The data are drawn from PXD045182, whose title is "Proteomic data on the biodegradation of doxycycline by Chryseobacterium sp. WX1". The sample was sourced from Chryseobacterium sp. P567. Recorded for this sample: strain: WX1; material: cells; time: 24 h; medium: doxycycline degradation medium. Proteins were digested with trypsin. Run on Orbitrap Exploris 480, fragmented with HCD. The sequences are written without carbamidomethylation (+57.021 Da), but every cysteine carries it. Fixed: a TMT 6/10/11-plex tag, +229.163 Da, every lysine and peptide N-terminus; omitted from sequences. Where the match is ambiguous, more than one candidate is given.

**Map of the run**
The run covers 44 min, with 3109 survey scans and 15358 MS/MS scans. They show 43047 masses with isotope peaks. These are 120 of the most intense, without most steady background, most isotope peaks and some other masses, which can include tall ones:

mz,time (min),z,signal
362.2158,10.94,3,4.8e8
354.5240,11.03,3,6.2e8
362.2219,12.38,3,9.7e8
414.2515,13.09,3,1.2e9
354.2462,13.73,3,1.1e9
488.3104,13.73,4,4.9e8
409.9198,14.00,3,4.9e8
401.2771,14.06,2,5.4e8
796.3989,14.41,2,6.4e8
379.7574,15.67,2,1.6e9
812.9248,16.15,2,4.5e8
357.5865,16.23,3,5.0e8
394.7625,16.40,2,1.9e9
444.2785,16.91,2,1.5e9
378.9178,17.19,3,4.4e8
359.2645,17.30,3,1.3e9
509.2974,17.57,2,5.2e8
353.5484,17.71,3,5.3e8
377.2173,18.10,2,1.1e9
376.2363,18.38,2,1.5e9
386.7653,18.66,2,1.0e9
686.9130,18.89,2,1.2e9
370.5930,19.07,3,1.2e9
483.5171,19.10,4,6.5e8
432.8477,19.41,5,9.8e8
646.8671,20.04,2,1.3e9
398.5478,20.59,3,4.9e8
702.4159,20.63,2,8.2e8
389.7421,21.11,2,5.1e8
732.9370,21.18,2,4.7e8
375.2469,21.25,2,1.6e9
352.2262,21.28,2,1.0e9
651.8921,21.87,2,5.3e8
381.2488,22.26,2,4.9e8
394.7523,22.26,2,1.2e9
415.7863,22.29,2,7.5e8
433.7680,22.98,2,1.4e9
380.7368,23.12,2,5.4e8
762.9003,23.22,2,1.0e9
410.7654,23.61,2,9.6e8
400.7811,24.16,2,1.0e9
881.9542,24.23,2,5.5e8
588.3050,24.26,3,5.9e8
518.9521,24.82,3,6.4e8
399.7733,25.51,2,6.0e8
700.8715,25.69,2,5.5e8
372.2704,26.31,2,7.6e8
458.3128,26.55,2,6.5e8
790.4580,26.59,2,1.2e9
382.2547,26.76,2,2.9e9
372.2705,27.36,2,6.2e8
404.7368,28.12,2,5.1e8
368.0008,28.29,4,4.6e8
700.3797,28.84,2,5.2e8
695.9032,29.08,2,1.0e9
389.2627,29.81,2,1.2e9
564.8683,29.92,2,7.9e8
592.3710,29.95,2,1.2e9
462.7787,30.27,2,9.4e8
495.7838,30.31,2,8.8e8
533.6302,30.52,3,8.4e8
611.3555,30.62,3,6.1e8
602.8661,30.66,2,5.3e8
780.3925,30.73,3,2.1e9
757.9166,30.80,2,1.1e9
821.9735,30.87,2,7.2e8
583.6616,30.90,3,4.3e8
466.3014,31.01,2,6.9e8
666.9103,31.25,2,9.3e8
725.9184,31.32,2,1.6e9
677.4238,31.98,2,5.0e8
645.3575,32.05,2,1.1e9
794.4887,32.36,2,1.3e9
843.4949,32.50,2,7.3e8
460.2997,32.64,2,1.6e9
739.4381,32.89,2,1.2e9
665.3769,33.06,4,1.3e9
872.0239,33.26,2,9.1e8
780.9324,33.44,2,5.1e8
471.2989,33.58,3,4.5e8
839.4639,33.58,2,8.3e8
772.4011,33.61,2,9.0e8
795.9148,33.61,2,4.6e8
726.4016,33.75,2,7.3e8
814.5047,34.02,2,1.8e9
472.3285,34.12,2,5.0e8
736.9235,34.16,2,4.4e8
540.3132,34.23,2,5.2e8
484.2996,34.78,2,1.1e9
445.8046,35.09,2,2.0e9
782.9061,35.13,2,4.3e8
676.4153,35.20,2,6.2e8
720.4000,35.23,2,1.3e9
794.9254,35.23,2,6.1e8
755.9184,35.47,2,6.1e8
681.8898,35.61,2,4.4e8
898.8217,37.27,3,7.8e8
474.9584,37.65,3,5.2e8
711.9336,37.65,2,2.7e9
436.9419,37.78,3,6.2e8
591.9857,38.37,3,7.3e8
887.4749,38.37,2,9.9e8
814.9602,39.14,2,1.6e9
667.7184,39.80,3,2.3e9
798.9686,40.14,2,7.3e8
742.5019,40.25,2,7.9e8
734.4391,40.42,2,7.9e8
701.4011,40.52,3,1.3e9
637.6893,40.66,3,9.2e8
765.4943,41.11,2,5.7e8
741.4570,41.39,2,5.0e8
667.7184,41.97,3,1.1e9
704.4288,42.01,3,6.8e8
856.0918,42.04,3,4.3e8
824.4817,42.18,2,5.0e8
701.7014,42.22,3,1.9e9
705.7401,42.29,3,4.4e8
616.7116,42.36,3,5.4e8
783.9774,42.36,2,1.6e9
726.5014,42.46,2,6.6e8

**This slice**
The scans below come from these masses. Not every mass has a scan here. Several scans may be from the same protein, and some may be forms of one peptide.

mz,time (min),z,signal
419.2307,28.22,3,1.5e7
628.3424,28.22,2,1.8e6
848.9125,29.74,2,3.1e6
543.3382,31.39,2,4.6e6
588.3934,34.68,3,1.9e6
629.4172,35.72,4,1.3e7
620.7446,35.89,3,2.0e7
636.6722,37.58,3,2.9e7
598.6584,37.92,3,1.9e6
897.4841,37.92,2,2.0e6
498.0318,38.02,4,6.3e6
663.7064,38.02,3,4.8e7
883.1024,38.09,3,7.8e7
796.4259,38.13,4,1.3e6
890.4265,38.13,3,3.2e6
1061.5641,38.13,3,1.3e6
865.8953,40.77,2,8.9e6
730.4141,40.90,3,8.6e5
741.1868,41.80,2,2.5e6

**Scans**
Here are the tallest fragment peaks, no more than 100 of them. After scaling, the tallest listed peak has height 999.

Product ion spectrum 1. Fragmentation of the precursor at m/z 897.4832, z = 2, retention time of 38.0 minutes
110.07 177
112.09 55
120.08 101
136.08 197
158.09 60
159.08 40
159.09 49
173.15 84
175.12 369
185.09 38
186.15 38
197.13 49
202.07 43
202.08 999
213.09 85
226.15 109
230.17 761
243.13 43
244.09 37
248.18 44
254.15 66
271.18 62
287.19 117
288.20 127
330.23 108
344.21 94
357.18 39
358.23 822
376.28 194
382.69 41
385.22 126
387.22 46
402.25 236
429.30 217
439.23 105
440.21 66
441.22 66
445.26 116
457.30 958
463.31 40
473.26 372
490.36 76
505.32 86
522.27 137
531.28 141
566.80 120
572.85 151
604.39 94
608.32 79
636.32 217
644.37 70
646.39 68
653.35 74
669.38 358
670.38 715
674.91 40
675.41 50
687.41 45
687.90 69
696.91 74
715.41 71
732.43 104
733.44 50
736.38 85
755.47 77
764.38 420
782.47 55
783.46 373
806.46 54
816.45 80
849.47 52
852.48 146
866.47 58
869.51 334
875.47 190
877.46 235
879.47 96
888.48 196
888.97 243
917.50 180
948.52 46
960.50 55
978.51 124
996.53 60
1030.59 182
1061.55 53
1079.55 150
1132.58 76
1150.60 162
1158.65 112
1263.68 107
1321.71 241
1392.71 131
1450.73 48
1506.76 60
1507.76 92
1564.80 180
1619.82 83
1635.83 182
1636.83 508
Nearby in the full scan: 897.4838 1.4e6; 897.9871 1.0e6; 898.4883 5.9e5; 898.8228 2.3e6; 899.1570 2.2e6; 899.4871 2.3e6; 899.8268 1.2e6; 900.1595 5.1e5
Peak labels:
| m/z | ion |
|---|---|
| 175.12 | y1 |
| 288.20 | y2 |
| 402.25 | y3 |
| 644.37 | y5 |
| 715.41 | y6 |
| 816.45 | y7 |
| 917.50 | y8 |
| 1030.59 | y9 |
| 1158.65 | y10 |
| 1321.71 | y11 |
| 1507.76 | y13 |
| 287.19 | b1 |
| 344.21 | b2 |
| 473.26 | b3 |
| 636.32 | b4 |
| 764.38 | b5 |
| 877.46 | b6 |
| 978.51 | b7 |
| 1079.55 | b8 |
| 1150.60 | b9 |
| 1263.68 | b10 |
| 1392.71 | b11 |
| 1506.76 | b12 |
| 158.09 | y1-NH3 |
| 271.18 | y2-NH3 |
| 385.22 | y3-NH3 |
| 960.50 | b7-H2O |
| 1061.55 | b8-H2O |
| 1132.58 | b9-H2O |
| 445.26 | a3 |
| 608.32 | a4 |
| 736.38 | a5 |
| 849.47 | a6 |
| 888.48 | parent-H2O++ |
| 888.97 | parent-NH3++ |
| 357.18 | int(LEN) |
| 387.22 | int(LTTA) |
| 112.09 | R-NH3 immonium |
| 136.08 | Y immonium |
| 230.17 | tag ion |
Sequence: GGEYQLTTALENLR, probability 0.99
Source protein: Nucleotidyltransferase (EU348_19880, A0A411DSG1, Chryseobacterium indologenes)

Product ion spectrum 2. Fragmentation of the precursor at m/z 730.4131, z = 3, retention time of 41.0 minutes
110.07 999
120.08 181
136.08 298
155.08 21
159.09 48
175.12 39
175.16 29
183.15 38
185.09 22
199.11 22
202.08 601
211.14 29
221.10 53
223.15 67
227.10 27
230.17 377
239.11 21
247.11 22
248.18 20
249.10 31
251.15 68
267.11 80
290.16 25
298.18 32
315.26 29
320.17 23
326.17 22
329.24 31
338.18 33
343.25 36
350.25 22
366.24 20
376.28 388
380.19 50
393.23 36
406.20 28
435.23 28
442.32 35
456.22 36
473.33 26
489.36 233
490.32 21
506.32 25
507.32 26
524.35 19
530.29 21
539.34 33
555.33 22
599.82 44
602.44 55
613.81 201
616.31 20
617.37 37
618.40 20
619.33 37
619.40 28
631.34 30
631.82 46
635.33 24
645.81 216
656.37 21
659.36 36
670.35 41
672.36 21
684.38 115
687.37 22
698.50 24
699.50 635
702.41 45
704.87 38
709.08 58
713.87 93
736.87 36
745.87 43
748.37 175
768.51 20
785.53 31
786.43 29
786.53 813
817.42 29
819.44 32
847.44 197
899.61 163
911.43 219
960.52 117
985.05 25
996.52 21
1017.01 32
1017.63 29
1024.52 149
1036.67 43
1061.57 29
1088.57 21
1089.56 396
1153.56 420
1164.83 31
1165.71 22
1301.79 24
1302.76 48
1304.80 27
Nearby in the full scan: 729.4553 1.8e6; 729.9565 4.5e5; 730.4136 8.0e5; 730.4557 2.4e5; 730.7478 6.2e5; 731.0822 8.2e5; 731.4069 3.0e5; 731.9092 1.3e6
Peak labels:
| m/z | ion |
|---|---|
| 376.28 | y1 |
| 489.36 | y2 |
| 602.44 | y3 |
| 699.50 | y4 |
| 350.25 | y4++ |
| 786.53 | y5 |
| 899.61 | y6 |
| 1036.67 | y7 |
| 1165.71 | y8 |
| 619.33 | b3 |
| 748.37 | b4 |
| 911.43 | b5 |
| 1024.52 | b6 |
| 1153.56 | b7 |
| 645.81 | b8++ |
| 745.87 | b10++ |
| 768.51 | y5-H2O |
| 555.33 | b3-CH4SO |
| 684.38 | b4-CH4SO |
| 847.44 | b5-CH4SO |
| 960.52 | b6-CH4SO |
| 1089.56 | b7-CH4SO |
| 736.87 | b10-H2O++ |
| 996.52 | a6 |
| 709.08 | parent-CH4SO+++ |
| 183.15 | int(PI-CO) |
| 185.09 | int(SP) |
| 211.14 | int(PI) |
| 223.15 | int(HL-CO) |
| 239.11 | int(EH-CO) |
| 249.10 | int(EH-H2O) |
| 251.15 | int(HL) |
| 267.11 | int(EH) |
| 298.18 | int(LSP) |
| 320.17 | int(HLS-H2O) |
| 338.18 | int(HLS) |
| 380.19 | int(IEH) |
| 406.20 | int(LEY) |
| 435.23 | int(HLSP) |
| 110.07 | H immonium |
| 136.08 | Y immonium |
| 230.17 | tag ion |
Sequence: M[Oxidation]ELEYIEHLSPILK, probability 0.50; M[Oxidation]ELEYIEHISPILK, probability 0.50
The sequence fits with Ile and with Leu.
Source protein: Phosphoheptose isomerase (EG352_22690, A0A1Z3VY43, Chryseobacterium indologenes)

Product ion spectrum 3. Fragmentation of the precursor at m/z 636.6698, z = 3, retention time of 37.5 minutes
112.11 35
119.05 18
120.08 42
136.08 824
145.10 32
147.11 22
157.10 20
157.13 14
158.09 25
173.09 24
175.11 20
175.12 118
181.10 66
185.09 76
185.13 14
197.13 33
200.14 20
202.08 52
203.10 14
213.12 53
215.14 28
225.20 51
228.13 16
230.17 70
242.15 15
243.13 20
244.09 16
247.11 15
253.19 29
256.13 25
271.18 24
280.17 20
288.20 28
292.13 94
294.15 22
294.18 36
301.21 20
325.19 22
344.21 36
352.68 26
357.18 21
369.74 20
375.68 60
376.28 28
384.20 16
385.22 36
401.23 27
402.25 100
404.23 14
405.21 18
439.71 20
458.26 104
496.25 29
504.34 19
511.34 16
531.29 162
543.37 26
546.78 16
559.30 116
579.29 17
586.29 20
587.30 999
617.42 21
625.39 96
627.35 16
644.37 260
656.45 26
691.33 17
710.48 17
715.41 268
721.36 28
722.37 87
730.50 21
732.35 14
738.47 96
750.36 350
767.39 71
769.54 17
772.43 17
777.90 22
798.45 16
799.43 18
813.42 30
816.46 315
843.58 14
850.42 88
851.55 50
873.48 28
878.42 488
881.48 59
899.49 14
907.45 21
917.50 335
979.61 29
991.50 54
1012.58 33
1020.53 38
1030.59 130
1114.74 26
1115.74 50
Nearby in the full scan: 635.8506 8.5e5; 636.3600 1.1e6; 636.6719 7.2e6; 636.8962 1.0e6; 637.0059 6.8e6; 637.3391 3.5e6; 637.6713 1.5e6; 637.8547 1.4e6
Relative to scan 1, the neutral mass is about 114.04 Da heavier. The peaks in common include that scan's y1, y2, y3, y5, y6, y7, y8 and y9. Moved by the same mass: scan 1's b1 to 401.23 (b2 here), b2 to 458.26 (b3 here), b3 to 587.30 (b4 here), b4 to 750.36 (b5 here), b5 to 878.42 (b6 here).
Peak labels:
| m/z | ion |
|---|---|
| 175.12 | y1 |
| 288.20 | y2 |
| 402.25 | y3 |
| 531.29 | y4 |
| 644.37 | y5 |
| 715.41 | y6 |
| 816.46 | y7 |
| 917.50 | y8 |
| 1030.59 | y9 |
| 344.21 | b1 |
| 401.23 | b2 |
| 458.26 | b3 |
| 587.30 | b4 |
| 750.36 | b5 |
| 878.42 | b6 |
| 991.50 | b7 |
| 158.09 | y1-NH3 |
| 271.18 | y2-NH3 |
| 385.22 | y3-NH3 |
| 627.35 | y5-NH3 |
| 798.45 | y7-H2O |
| 799.43 | y7-NH3 |
| 899.49 | y8-H2O |
| 1012.58 | y9-H2O |
| 732.35 | b5-H2O |
| 559.30 | a4 |
| 722.37 | a5 |
| 850.42 | a6 |
| 145.10 | int(TA-CO) |
| 157.13 | int(AL-CO) |
| 173.09 | int(TA) |
| 175.11 | int(TT-CO) |
| 185.09 | int(TT-H2O) |
| 185.13 | int(AL) |
| 197.13 | int(LT-H2O) |
| 200.14 | int(NL-CO) |
| 203.10 | int(TT) |
| 215.14 | int(LT) |
| 228.13 | int(NL) |
| 242.15 | int(QL) |
| 243.13 | int(LE) |
| 244.09 | int(EN) |
| 292.13 | int(YQ) |
| 357.18 | int(LEN) |
| 405.21 | int(YQL) |
| 136.08 | Y immonium |
| 230.17 | tag ion |
Sequence: NGGEYQLTTALENLR, probability 0.99
Source protein: Nucleotidyltransferase (EU348_19880, A0A411DSG1, Chryseobacterium indologenes)

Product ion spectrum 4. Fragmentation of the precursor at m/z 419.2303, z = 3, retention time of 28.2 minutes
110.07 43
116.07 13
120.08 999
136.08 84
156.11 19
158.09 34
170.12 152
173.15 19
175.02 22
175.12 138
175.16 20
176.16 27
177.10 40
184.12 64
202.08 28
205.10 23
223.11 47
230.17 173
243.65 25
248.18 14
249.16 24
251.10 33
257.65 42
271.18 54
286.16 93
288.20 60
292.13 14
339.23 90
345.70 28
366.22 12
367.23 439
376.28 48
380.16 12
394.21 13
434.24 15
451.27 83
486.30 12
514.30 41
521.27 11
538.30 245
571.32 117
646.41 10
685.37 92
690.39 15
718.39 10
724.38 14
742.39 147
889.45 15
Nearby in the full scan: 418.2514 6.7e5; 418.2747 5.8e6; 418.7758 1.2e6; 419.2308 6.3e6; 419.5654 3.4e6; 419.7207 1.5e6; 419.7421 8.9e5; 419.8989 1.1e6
Peak labels:
| m/z | ion |
|---|---|
| 175.12 | y1 |
| 288.20 | y2 |
| 451.27 | y3 |
| 538.30 | y4 |
| 685.37 | y5 |
| 742.39 | y6 |
| 889.45 | y7 |
| 367.23 | b1 |
| 184.12 | b1++ |
| 514.30 | b2 |
| 257.65 | b2++ |
| 571.32 | b3 |
| 286.16 | b3++ |
| 718.39 | b4 |
| 158.09 | y1-NH3 |
| 271.18 | y2-NH3 |
| 434.24 | y3-NH3 |
| 521.27 | y4-NH3 |
| 724.38 | y6-H2O |
| 394.21 | b5-H2O++ |
| 339.23 | a1 |
| 486.30 | a2 |
| 690.39 | a4 |
| 177.10 | int(FG-CO) |
| 205.10 | int(FG) |
| 223.11 | int(SY-CO) |
| 251.10 | int(SY) |
| 292.13 | int(GFS) |
| 110.07 | H immonium |
| 120.08 | F immonium |
| 136.08 | Y immonium |
| 230.17 | tag ion |
Sequence: HFGFSYIR, probability 0.99
Source protein: 2-succinyl-5-enolpyruvyl-6-hydroxy-3-cyclohexene-1-carboxylate synthase (menD, A0A411DP98, Chryseobacterium indologenes)

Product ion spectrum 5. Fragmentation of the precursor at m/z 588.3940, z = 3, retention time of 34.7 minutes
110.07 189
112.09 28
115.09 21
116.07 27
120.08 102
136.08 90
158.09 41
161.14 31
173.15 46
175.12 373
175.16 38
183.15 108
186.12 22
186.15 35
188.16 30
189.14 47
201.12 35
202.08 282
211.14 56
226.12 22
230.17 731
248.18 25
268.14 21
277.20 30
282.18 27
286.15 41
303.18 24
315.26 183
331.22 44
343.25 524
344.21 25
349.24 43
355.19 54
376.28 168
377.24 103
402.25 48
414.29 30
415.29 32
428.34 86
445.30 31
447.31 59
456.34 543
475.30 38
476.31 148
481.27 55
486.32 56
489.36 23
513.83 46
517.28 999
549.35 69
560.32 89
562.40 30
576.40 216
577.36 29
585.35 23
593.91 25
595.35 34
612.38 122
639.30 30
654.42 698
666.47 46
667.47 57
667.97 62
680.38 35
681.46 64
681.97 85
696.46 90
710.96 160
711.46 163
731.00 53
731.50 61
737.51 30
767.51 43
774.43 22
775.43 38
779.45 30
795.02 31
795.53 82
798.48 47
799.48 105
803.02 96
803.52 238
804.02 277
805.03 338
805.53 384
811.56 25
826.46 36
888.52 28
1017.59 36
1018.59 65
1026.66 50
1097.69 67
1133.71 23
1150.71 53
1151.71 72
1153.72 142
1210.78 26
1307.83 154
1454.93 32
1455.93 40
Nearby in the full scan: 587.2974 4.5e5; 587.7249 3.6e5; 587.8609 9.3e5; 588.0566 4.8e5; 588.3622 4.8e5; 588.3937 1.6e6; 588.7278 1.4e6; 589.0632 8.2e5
Peak labels:
| m/z | ion |
|---|---|
| 175.12 | y1 |
| 303.18 | y2 |
| 612.38 | y5 |
| 1026.66 | y7 |
| 513.83 | y7++ |
| 1097.69 | y8 |
| 549.35 | y8++ |
| 1210.78 | y9 |
| 1307.83 | y10 |
| 654.42 | y10++ |
| 710.96 | y11++ |
| 343.25 | b1 |
| 456.34 | b2 |
| 666.47 | b4 |
| 737.51 | b5 |
| 576.40 | b7++ |
| 681.46 | b9++ |
| 731.00 | b10++ |
| 795.02 | b11++ |
| 158.09 | y1-NH3 |
| 286.15 | y2-NH3 |
| 595.35 | y5-NH3 |
| 315.26 | a1 |
| 428.34 | a2 |
| 282.18 | int(PIA) |
| 486.32 | int(AGK) |
| 667.47 | int(KPIV) |
| 696.46 | int(PIAGK) |
| 112.09 | R-NH3 immonium |
| 230.17 | tag ion |
| 681.97 | b9++ 13C |
| 711.46 | y11++ 13C |
| 731.50 | b10++ 13C |
Sequence: LIPIAGKPIVQR, probability 0.99
Source protein: Nucleotidyltransferase (EU348_19880, A0A411DSG1, Chryseobacterium indologenes)

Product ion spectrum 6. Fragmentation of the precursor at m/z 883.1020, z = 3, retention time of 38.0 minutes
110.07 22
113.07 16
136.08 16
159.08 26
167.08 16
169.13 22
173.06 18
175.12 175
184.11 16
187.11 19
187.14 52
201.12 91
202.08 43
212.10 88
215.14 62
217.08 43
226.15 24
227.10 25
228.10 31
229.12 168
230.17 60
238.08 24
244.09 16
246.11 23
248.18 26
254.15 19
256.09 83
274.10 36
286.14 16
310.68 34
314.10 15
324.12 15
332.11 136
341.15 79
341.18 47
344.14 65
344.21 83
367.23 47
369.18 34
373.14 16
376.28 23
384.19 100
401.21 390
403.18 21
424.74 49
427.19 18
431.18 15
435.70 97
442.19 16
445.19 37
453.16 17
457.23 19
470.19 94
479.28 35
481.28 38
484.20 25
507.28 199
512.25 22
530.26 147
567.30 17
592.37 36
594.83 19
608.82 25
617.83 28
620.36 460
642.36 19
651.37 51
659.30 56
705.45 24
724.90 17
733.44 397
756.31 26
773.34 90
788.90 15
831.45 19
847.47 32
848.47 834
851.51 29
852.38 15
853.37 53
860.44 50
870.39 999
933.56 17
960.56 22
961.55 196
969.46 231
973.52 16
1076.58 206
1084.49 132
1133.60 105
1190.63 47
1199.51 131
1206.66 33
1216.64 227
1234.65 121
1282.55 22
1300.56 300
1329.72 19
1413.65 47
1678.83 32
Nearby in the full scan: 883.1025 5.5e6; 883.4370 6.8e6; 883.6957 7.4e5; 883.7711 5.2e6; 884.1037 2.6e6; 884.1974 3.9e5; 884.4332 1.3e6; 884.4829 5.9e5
Peak labels:
| m/z | ion |
|---|---|
| 175.12 | y1 |
| 401.21 | y3 |
| 530.26 | y4 |
| 659.30 | y5 |
| 773.34 | y6 |
| 870.39 | y7 |
| 435.70 | y7++ |
| 969.46 | y8 |
| 1084.49 | y9 |
| 1199.51 | y10 |
| 1300.56 | y11 |
| 1413.65 | y12 |
| 344.21 | b1 |
| 507.28 | b2 |
| 620.36 | b3 |
| 733.44 | b4 |
| 848.47 | b5 |
| 961.55 | b6 |
| 1076.58 | b7 |
| 1133.60 | b8 |
| 1234.65 | b9 |
| 1678.83 | b13 |
| 384.19 | y3-NH3 |
| 512.25 | y4-H2O |
| 756.31 | y6-NH3 |
| 852.38 | y7-H2O |
| 853.37 | y7-NH3 |
| 427.19 | y7-NH3++ |
| 1282.55 | y11-H2O |
| 831.45 | b5-NH3 |
| 1216.64 | b9-H2O |
| 1329.72 | b10-H2O |
| 479.28 | a2 |
| 592.37 | a3 |
| 705.45 | a4 |
| 933.56 | a6 |
| 1206.66 | a9 |
| 159.08 | int(GT) |
| 173.06 | int(DG) |
| 184.11 | int(PN-CO) |
| 187.14 | int(TI-CO) |
| 201.12 | int(ID-CO) |
| 212.10 | int(PN) |
| 215.14 | int(TI) |
| 217.08 | int(TD) |
| 227.10 | int(EP) |
| 229.12 | int(ID) |
| 244.09 | int(NE) |
| 256.09 | int(DGT-H2O) |
| 274.10 | int(DGT) |
| 286.14 | int(IDG) |
| 314.10 | int(TDD-H2O) |
| 332.11 | int(TDD) |
| 341.15 | int(PNE) |
| 344.14 | int(DID) |
| 373.14 | int(NEE) |
| 431.18 | int(TDDV) |
| 445.19 | int(ITDD) |
| 457.23 | int(IDID) |
| 470.19 | int(PNEE) |
| 136.08 | Y immonium |
| 230.17 | tag ion |
Sequence: NYLIDIDGTITDDVPNEEPER, probability 0.99
Source protein: Phosphoheptose isomerase (EG352_22690, A0A1Z3VY43, Chryseobacterium indologenes)

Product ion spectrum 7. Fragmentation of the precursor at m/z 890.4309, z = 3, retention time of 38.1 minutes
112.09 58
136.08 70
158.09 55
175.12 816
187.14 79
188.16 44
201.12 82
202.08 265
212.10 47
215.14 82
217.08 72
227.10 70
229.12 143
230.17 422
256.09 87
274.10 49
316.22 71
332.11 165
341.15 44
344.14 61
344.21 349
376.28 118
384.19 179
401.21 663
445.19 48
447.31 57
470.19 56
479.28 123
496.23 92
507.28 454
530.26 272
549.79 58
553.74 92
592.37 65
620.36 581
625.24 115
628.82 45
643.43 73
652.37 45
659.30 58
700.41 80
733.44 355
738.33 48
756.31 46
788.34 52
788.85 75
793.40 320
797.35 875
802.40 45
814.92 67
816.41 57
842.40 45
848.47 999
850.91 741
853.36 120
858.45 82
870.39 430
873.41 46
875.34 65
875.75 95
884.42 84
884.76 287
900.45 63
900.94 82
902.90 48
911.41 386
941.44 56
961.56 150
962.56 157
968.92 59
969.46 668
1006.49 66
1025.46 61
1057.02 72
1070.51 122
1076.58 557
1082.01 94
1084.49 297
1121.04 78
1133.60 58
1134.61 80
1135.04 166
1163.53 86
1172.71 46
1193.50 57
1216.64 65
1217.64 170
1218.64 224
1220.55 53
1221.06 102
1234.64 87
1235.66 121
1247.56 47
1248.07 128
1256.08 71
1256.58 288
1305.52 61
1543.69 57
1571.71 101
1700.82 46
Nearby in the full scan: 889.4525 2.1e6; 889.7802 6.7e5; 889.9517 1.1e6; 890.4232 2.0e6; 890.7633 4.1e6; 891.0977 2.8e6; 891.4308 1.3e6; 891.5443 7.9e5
Peak labels: -
Sequence: no confident match

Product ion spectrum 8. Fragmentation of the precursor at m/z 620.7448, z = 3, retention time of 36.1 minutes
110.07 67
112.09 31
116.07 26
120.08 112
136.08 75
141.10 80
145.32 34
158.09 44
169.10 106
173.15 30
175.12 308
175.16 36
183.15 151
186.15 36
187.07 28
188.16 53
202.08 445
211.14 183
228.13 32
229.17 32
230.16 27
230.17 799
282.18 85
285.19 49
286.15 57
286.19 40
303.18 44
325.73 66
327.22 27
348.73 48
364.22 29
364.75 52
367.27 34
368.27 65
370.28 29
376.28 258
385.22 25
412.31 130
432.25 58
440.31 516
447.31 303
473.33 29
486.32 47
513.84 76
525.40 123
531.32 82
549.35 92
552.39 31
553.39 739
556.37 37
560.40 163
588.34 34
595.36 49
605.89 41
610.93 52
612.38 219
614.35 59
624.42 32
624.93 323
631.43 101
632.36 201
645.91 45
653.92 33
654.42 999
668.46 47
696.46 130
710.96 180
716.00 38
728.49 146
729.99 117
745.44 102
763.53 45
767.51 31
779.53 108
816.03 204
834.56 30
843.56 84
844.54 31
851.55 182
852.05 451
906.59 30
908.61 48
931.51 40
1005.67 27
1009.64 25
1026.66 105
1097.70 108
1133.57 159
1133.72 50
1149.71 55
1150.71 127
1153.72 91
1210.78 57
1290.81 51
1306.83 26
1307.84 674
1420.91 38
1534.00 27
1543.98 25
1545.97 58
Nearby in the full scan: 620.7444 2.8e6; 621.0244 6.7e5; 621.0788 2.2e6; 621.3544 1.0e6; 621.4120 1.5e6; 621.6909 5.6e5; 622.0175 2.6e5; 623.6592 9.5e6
Compared with scan 5, this peptide measures about 97.05 Da heavier. Shared peaks include that scan's y7, y7++, y8, y8++, y9, y10, y10++ and y11++. Moved by the same mass, divided by the ion's charge: that scan's b1 to 440.31 (b2 here), b2 to 553.39 (b3 here), b4 to 763.53 (b5 here), b5 to 834.56 (b6 here), b7++ to 624.93 (b8++ here).
Peak labels:
| m/z | ion |
|---|---|
| 175.12 | y1 |
| 303.18 | y2 |
| 612.38 | y5 |
| 1026.66 | y7 |
| 513.84 | y7++ |
| 1097.70 | y8 |
| 549.35 | y8++ |
| 1210.78 | y9 |
| 605.89 | y9++ |
| 1307.84 | y10 |
| 654.42 | y10++ |
| 1420.91 | y11 |
| 710.96 | y11++ |
| 1534.00 | y12 |
| 767.51 | y12++ |
| 327.22 | b1 |
| 440.31 | b2 |
| 553.39 | b3 |
| 763.53 | b5 |
| 834.56 | b6 |
| 624.93 | b8++ |
| 729.99 | b10++ |
| 779.53 | b11++ |
| 843.56 | b12++ |
| 158.09 | y1-NH3 |
| 286.15 | y2-NH3 |
| 385.22 | y3-NH3 |
| 595.36 | y5-NH3 |
| 1009.64 | y7-NH3 |
| 1290.81 | y10-NH3 |
| 645.91 | y10-NH3++ |
| 412.31 | a2 |
| 525.40 | a3 |
| 183.15 | int(IP-CO) |
| 211.14 | int(IP) |
| 228.13 | int(VQ) |
| 282.18 | int(PIA) |
| 486.32 | int(AGK) |
| 696.46 | int(PIAGK) |
| 112.09 | R-NH3 immonium |
| 230.17 | tag ion |
Sequence: PLIPIAGKPIVQR, probability 0.99
Source protein: Nucleotidyltransferase (EU348_19880, A0A411DSG1, Chryseobacterium indologenes)

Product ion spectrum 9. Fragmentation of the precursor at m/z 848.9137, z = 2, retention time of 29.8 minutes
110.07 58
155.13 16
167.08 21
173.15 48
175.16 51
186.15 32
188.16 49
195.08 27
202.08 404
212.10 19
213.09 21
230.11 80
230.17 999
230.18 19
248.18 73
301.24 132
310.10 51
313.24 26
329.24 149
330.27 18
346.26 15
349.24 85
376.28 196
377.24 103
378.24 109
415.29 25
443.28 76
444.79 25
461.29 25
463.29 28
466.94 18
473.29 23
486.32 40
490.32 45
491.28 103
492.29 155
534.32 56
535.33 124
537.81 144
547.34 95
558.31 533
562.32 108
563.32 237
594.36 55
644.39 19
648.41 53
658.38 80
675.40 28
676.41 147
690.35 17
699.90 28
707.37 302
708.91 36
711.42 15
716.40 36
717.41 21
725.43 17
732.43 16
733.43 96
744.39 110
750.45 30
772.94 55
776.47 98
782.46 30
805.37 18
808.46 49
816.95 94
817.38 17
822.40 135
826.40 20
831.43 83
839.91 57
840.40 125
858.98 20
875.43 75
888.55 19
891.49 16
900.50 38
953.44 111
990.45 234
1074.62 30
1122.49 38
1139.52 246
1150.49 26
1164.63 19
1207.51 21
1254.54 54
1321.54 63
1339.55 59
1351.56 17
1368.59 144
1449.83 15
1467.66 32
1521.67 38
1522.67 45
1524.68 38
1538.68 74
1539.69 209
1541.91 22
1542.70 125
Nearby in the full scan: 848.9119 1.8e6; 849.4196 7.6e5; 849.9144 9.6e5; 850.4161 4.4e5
Peak labels:
| m/z | ion |
|---|---|
| 376.28 | y1 |
| 490.32 | y2 |
| 547.34 | y3 |
| 707.37 | y4 |
| 822.40 | y5 |
| 953.44 | y6 |
| 1139.52 | y7 |
| 1254.54 | y8 |
| 1368.59 | y9 |
| 329.24 | b1 |
| 443.28 | b2 |
| 558.31 | b3 |
| 744.39 | b4 |
| 875.43 | b5 |
| 990.45 | b6 |
| 1150.49 | b7 |
| 1207.51 | b8 |
| 1321.54 | b9 |
| 473.29 | y2-NH3 |
| 690.35 | y4-NH3 |
| 805.37 | y5-NH3 |
| 1122.49 | y7-NH3 |
| 1351.56 | y9-NH3 |
| 301.24 | a1 |
| 415.29 | a2 |
| 716.40 | a4 |
| 839.91 | parent-H2O++ |
| 840.40 | parent-NH3++ |
| 230.17 | tag ion |
Sequence: VNDWMDCGNK, probability 0.99
Source protein: Nucleotidyltransferase (EU348_19880, A0A411DSG1, Chryseobacterium indologenes)

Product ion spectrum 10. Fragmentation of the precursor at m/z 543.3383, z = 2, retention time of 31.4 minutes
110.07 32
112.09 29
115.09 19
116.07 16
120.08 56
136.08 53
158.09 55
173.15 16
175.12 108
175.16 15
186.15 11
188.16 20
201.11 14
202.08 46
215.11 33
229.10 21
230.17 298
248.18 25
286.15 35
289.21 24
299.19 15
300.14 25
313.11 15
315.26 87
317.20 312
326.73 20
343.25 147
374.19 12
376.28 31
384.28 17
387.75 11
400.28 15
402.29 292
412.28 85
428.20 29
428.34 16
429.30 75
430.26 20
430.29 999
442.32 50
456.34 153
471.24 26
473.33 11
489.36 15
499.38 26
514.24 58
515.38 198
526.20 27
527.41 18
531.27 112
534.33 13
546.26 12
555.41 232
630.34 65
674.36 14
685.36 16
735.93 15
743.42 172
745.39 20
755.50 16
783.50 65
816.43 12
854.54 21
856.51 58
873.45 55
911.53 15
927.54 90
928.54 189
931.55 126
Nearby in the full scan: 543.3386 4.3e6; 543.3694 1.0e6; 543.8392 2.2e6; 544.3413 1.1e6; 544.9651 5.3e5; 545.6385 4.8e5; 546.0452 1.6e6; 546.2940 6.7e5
Peak labels:
| m/z | ion |
|---|---|
| 175.12 | y1 |
| 531.27 | y5 |
| 630.34 | y6 |
| 743.42 | y7 |
| 343.25 | b1 |
| 456.34 | b2 |
| 555.41 | b3 |
| 783.50 | b5 |
| 854.54 | b6 |
| 158.09 | y1-NH3 |
| 215.11 | y2-NH3 |
| 286.15 | y3-NH3 |
| 514.24 | y5-NH3 |
| 315.26 | a1 |
| 428.34 | a2 |
| 527.41 | a3 |
| 755.50 | a5 |
| 534.33 | parent-H2O++ |
| 300.14 | int(PMA) |
| 112.09 | R-NH3 immonium |
| 230.17 | tag ion |
Sequence: IIVPMAGR, probability 0.99
Source protein: Nucleotidyltransferase (EU348_19880, A0A411DSG1, Chryseobacterium indologenes)

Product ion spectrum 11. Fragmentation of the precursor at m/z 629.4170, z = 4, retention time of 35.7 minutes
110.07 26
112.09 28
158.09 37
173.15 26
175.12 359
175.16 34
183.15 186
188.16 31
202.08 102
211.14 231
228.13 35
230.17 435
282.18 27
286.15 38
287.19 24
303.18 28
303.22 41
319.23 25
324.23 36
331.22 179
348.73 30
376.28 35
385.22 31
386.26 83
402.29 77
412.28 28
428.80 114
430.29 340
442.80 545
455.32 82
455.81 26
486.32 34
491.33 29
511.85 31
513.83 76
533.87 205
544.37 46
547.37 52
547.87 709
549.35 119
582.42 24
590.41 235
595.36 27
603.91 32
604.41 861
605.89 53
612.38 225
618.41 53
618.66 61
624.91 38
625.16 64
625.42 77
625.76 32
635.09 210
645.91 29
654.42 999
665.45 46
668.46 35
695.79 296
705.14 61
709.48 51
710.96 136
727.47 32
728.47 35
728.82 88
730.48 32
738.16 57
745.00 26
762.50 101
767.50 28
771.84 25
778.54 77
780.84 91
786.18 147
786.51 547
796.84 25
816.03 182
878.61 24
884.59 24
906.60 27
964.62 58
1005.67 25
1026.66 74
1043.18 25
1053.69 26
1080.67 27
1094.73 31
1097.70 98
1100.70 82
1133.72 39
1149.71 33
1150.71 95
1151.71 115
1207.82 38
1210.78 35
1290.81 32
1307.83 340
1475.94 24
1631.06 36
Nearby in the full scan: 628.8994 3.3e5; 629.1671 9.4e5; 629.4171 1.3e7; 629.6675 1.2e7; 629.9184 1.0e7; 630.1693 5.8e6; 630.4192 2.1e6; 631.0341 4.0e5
Against scan 8, this peptide measures about 654.43 Da heavier. The peaks in common include that scan's y8, y8++, y9, y9++, y10, y10++, y11++ and y12++. Moved by the same mass: scan 8's b2 to 1094.73 (b6 here), b3 to 1207.82 (b7 here).
Peak labels:
| m/z | ion |
|---|---|
| 175.12 | y1 |
| 303.18 | y2 |
| 612.38 | y5 |
| 1026.66 | y7 |
| 513.83 | y7++ |
| 1097.70 | y8 |
| 549.35 | y8++ |
| 1210.78 | y9 |
| 605.89 | y9++ |
| 1307.83 | y10 |
| 654.42 | y10++ |
| 710.96 | y11++ |
| 767.50 | y12++ |
| 1631.06 | y13 |
| 816.03 | y13++ |
| 1043.18 | y15++ |
| 695.79 | y15+++ |
| 728.82 | y16+++ |
| 331.22 | b1 |
| 430.29 | b2 |
| 884.59 | b4 |
| 442.80 | b4++ |
| 491.33 | b5++ |
| 1094.73 | b6 |
| 547.87 | b6++ |
| 1207.82 | b7 |
| 604.41 | b7++ |
| 709.48 | b9++ |
| 745.00 | b10++ |
| 635.09 | b12+++ |
| 705.14 | b14+++ |
| 738.16 | b15+++ |
| 780.84 | b16+++ |
| 158.09 | y1-NH3 |
| 286.15 | y2-NH3 |
| 385.22 | y3-NH3 |
| 595.36 | y5-NH3 |
| 1080.67 | y8-NH3 |
| 1290.81 | y10-NH3 |
| 645.91 | y10-NH3++ |
| 412.28 | b2-H2O |
| 964.62 | b5-NH3 |
| 303.22 | a1 |
| 402.29 | a2 |
| 624.91 | parent-H2O++++ |
| 625.16 | parent-NH3++++ |
| 183.15 | int(PL-CO) |
| 211.14 | int(PL) |
| 228.13 | int(VQ) |
| 282.18 | int(PIA) |
| 324.23 | int(PLI) |
| 455.32 | int(PK) |
| 486.32 | int(AGK) |
| 665.45 | int(PKPL) |
| 778.54 | int(PKPLI) |
| 112.09 | R-NH3 immonium |
| 230.17 | tag ion |
| 625.42 | parent-NH3++++ 13C |
Sequence: TVPKPLIPIAGKPIVQR, probability 0.99
Source protein: Nucleotidyltransferase (EU348_19880, A0A411DSG1, Chryseobacterium indologenes)

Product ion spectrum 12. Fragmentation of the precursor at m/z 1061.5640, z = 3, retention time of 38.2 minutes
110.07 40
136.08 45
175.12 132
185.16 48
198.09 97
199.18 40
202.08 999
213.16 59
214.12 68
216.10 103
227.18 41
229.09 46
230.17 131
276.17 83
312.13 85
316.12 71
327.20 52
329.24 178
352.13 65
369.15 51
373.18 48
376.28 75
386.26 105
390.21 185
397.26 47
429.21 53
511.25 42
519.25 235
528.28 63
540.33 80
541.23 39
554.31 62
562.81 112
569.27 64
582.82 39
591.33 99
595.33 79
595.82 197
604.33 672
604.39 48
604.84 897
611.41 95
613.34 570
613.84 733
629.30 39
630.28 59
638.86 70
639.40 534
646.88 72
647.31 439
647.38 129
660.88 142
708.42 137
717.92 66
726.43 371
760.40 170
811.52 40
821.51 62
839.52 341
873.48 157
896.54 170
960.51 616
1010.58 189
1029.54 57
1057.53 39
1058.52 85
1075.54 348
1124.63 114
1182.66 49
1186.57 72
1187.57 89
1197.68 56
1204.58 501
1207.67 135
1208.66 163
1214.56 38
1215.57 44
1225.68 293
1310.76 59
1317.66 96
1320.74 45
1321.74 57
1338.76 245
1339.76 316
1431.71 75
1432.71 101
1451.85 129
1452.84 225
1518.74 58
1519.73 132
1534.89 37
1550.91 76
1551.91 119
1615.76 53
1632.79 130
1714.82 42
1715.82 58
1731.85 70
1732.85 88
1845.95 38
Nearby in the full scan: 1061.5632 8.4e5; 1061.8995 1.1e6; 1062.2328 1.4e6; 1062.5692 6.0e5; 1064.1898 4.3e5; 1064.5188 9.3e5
Peak labels:
| m/z | ion |
|---|---|
| 175.12 | y1 |
| 276.17 | y2 |
| 390.21 | y3 |
| 519.25 | y4 |
| 647.31 | y5 |
| 760.40 | y6 |
| 873.48 | y7 |
| 960.51 | y8 |
| 1075.54 | y9 |
| 1204.58 | y10 |
| 1317.66 | y11 |
| 1431.71 | y12 |
| 1518.74 | y13 |
| 1632.79 | y14 |
| 1731.85 | y15 |
| 329.24 | b1 |
| 386.26 | b2 |
| 540.33 | b4 |
| 639.40 | b5 |
| 726.43 | b6 |
| 839.52 | b7 |
| 896.54 | b8 |
| 1010.58 | b9 |
| 1124.63 | b10 |
| 1225.68 | b11 |
| 1338.76 | b12 |
| 1451.85 | b13 |
| 1550.91 | b14 |
| 373.18 | y3-NH3 |
| 629.30 | y5-H2O |
| 630.28 | y5-NH3 |
| 1057.53 | y9-H2O |
| 1186.57 | y10-H2O |
| 1615.76 | y14-NH3 |
| 1714.82 | y15-NH3 |
| 708.42 | b6-H2O |
| 821.51 | b7-H2O |
| 1207.67 | b11-H2O |
| 1320.74 | b12-H2O |
| 1321.74 | b12-NH3 |
| 611.41 | a5 |
| 811.52 | a7 |
| 1197.68 | a11 |
| 1310.76 | a12 |
| 185.16 | int(IV-CO) |
| 198.09 | int(NT-H2O) |
| 199.18 | int(II-CO) |
| 213.16 | int(IV) |
| 214.12 | int(VN) |
| 216.10 | int(NT) |
| 227.18 | int(II) |
| 229.09 | int(NN) |
| 316.12 | int(NSN) |
| 327.20 | int(IVN) |
| 429.21 | int(NSNI) |
| 230.17 | tag ion |
| 1187.57 | y10-H2O 13C |
| 1339.76 | b12 13C |
| 1432.71 | y12 13C |
| 1452.84 | b13 13C |
| 1551.91 | b14 13C |
| 1715.82 | y15-NH3 13C |
| 1732.85 | y15 13C |
Sequence: VGPGVSLGNNTIIVNSNIEN[Deamidated]SLIQENTR, probability 0.99
Source protein: a variant or close relative of Nucleotidyltransferase (EU348_19880, A0A411DSG1, Chryseobacterium indologenes)

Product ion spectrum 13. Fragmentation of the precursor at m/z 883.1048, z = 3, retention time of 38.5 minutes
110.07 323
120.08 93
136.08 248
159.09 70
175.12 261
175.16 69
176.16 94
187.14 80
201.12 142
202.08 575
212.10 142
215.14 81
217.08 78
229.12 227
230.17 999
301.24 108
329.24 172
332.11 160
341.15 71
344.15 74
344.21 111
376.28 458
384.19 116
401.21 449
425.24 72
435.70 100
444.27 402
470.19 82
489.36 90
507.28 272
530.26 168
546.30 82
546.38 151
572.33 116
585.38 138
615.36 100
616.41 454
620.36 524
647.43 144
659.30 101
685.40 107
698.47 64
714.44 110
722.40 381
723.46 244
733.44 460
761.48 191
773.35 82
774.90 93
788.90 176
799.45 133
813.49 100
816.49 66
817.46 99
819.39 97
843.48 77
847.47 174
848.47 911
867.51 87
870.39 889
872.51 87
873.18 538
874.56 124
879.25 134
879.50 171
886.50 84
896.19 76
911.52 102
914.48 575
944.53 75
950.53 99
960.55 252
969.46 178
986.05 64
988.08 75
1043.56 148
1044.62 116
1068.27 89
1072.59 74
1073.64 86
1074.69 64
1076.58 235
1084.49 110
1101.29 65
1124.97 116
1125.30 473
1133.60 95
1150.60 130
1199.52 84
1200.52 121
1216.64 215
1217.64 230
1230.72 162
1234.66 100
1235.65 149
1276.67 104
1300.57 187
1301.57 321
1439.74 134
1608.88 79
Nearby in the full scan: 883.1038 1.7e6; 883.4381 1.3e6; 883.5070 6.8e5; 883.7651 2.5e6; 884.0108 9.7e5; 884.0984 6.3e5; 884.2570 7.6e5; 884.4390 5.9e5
The same precursor as scan 6. The peaks in common include scan 6's y5, y6, y7, y7++, y8, y9, y10 and y11.
Peak labels:
| m/z | ion |
|---|---|
| 175.12 | y1 |
| 401.21 | y3 |
| 530.26 | y4 |
| 659.30 | y5 |
| 773.35 | y6 |
| 870.39 | y7 |
| 435.70 | y7++ |
| 969.46 | y8 |
| 1084.49 | y9 |
| 1199.52 | y10 |
| 1300.57 | y11 |
| 344.21 | b1 |
| 507.28 | b2 |
| 620.36 | b3 |
| 733.44 | b4 |
| 848.47 | b5 |
| 1076.58 | b7 |
| 1133.60 | b8 |
| 1234.66 | b9 |
| 384.19 | y3-NH3 |
| 944.53 | b6-NH3 |
| 1216.64 | b9-H2O |
| 332.11 | int(TDD) |
| 341.15 | int(PNE) |
| 344.15 | int(DID) |
| 470.19 | int(PNEE) |
| 136.08 | Y immonium |
| 230.17 | tag ion |
| 1200.52 | y10 13C |
| 1217.64 | b9-H2O 13C |
| 1235.65 | b9 13C |
Sequence: NYLIDIDGTITDDVPNEEPER, probability 0.99
Source protein: Phosphoheptose isomerase (EG352_22690, A0A1Z3VY43, Chryseobacterium indologenes)

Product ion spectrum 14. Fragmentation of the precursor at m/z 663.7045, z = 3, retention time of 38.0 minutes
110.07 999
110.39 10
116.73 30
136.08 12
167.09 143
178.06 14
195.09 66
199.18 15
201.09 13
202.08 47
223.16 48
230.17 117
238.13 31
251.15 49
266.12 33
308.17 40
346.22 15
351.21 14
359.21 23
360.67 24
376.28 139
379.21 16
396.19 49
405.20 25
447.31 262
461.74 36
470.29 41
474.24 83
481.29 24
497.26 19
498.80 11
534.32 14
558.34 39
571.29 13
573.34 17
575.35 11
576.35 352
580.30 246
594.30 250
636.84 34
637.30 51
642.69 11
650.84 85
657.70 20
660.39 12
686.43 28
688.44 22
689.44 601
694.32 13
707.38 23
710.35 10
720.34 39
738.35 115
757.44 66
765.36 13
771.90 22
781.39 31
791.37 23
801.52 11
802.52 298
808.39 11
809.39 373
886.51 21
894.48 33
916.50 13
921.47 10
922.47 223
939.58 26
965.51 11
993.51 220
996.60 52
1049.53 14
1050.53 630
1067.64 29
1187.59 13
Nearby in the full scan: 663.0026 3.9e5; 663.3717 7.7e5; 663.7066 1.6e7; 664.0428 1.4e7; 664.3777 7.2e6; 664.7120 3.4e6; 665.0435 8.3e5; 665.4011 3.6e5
Peak labels:
| m/z | ion |
|---|---|
| 376.28 | y1 |
| 447.31 | y2 |
| 576.35 | y3 |
| 689.44 | y4 |
| 802.52 | y5 |
| 939.58 | y6 |
| 470.29 | y6++ |
| 996.60 | y7 |
| 498.80 | y7++ |
| 1067.64 | y8 |
| 534.32 | y8++ |
| 359.21 | b1 |
| 474.24 | b2 |
| 637.30 | b3 |
| 738.35 | b4 |
| 809.39 | b5 |
| 922.47 | b6 |
| 993.51 | b7 |
| 1050.53 | b8 |
| 1187.59 | b9 |
| 594.30 | b9++ |
| 650.84 | b10++ |
| 707.38 | b11++ |
| 771.90 | b12++ |
| 558.34 | y3-H2O |
| 720.34 | b4-H2O |
| 791.37 | b5-H2O |
| 710.35 | a4 |
| 781.39 | a5 |
| 894.48 | a6 |
| 965.51 | a7 |
| 657.70 | parent-H2O+++ |
| 167.09 | int(GH-CO) |
| 195.09 | int(GH) |
| 201.09 | int(EA) |
| 223.16 | int(HL-CO) |
| 251.15 | int(HL) |
| 266.12 | int(AGH) |
| 308.17 | int(GHL) |
| 379.21 | int(LAGH) |
| 110.07 | H immonium |
| 136.08 | Y immonium |
| 230.17 | tag ion |
Sequence: EDYTALAGHLLEAK, probability 0.99
Source protein: DNA-binding protein (EU348_10620, A0A411DMM0, Chryseobacterium indologenes)

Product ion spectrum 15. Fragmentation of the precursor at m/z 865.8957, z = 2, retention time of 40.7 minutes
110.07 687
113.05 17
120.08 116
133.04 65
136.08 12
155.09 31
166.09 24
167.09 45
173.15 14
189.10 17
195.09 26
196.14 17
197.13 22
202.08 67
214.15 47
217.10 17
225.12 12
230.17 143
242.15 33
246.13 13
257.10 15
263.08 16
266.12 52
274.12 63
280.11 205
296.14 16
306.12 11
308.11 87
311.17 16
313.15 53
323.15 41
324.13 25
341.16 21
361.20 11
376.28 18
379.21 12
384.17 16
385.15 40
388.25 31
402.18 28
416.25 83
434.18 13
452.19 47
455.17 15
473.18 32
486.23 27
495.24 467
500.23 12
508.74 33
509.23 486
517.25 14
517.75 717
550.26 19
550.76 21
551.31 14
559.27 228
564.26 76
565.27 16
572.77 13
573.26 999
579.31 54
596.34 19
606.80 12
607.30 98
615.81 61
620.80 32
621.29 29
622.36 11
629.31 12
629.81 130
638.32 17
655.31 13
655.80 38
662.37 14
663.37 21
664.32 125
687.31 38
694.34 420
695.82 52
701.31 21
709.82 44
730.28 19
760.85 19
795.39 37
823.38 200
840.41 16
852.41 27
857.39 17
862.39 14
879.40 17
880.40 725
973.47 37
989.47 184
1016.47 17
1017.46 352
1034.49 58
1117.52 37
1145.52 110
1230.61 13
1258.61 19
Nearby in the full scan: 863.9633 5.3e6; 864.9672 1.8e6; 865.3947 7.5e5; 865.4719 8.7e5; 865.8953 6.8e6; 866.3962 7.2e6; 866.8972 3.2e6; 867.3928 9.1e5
Peak labels:
| m/z | ion |
|---|---|
| 166.09 | y1 |
| 313.15 | y2 |
| 473.18 | y3 |
| 416.25 | b1 |
| 579.31 | b2 |
| 694.34 | b3 |
| 823.38 | b4 |
| 880.40 | b5 |
| 1017.46 | b6 |
| 509.23 | b6++ |
| 1145.52 | b7 |
| 573.26 | b7++ |
| 1258.61 | b8 |
| 629.81 | b8++ |
| 709.82 | b9++ |
| 455.17 | y3-H2O |
| 862.39 | b5-H2O |
| 500.23 | b6-H2O++ |
| 564.26 | b7-H2O++ |
| 620.80 | b8-H2O++ |
| 621.29 | b8-NH3++ |
| 701.31 | b9-NH3++ |
| 388.25 | a1 |
| 551.31 | a2 |
| 795.39 | a4 |
| 852.41 | a5 |
| 989.47 | a6 |
| 1117.52 | a7 |
| 1230.61 | a8 |
| 857.39 | parent-NH3++ |
| 167.09 | int(GH-CO) |
| 195.09 | int(GH) |
| 214.15 | int(QI-CO) |
| 242.15 | int(QI) |
| 246.13 | int(IC-CO) |
| 266.12 | int(HQ) |
| 274.12 | int(IC) |
| 280.11 | int(CF-CO) |
| 306.12 | int(EGH-H2O) |
| 308.11 | int(CF) |
| 323.15 | int(GHQ) |
| 324.13 | int(EGH) |
| 379.21 | int(HQI) |
| 402.18 | int(QIC) |
| 452.19 | int(EGHQ) |
| 110.07 | H immonium |
| 120.08 | F immonium |
| 133.04 | C(cam) immonium |
| 136.08 | Y immonium |
| 230.17 | tag ion |
Sequence: WYDEGHQICFF, probability 0.99
Source protein: Phosphoheptose isomerase (EG352_22690, A0A1Z3VY43, Chryseobacterium indologenes)

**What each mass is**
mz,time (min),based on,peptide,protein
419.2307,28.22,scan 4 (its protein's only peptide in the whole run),HFGFSYIR,menD (rests on one peptide)
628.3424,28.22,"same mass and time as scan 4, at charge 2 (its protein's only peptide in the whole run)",HFGFSYIR,menD (rests on one peptide)
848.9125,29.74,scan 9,VNDWMDCGNK,Nucleotidyltransferase (A0A411DSG1)
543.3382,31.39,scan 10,IIVPMAGR,Nucleotidyltransferase (A0A411DSG1)
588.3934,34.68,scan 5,LIPIAGKPIVQR,Nucleotidyltransferase (A0A411DSG1)
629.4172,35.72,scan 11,TVPKPLIPIAGKPIVQR,Nucleotidyltransferase (A0A411DSG1)
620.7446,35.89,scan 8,PLIPIAGKPIVQR,Nucleotidyltransferase (A0A411DSG1)
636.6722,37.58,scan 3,NGGEYQLTTALENLR,Nucleotidyltransferase (A0A411DSG1)
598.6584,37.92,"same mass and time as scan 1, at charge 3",GGEYQLTTALENLR,Nucleotidyltransferase (A0A411DSG1)
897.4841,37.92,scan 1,GGEYQLTTALENLR,Nucleotidyltransferase (A0A411DSG1)
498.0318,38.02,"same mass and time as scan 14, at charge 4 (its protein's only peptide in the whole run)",EDYTALAGHLLEAK,DNA-binding protein (A0A411DMM0) (rests on one peptide)
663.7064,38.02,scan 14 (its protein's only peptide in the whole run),EDYTALAGHLLEAK,DNA-binding protein (A0A411DMM0) (rests on one peptide)
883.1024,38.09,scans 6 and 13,NYLIDIDGTITDDVPNEEPER,Phosphoheptose isomerase (A0A1Z3VY43)
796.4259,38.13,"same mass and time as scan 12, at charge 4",VGPGVSLGNNTIIVNSNIEN[Deamidated]SLIQENTR,a variant or close relative of Nucleotidyltransferase (A0A411DSG1)
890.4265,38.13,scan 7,not assigned,-
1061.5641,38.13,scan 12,VGPGVSLGNNTIIVNSNIEN[Deamidated]SLIQENTR,a variant or close relative of Nucleotidyltransferase (A0A411DSG1)
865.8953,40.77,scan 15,WYDEGHQICFF,Phosphoheptose isomerase (A0A1Z3VY43)
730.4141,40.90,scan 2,M[Oxidation]ELEYIEHLSPILK (I or L uncertain),Phosphoheptose isomerase (A0A1Z3VY43)
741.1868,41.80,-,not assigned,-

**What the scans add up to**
- Scans 1, 3, 5, 8, 9, 10, 11 and 12: 8 peptides of Nucleotidyltransferase (EU348_19880, A0A411DSG1, Chryseobacterium indologenes) or of its close relatives.
- Scans 2, 6, 13 and 15: 3 peptides of Phosphoheptose isomerase (EG352_22690, A0A1Z3VY43, Chryseobacterium indologenes). These scans cover residues 1-14, 19-39 and 56-66 of its 136 residues.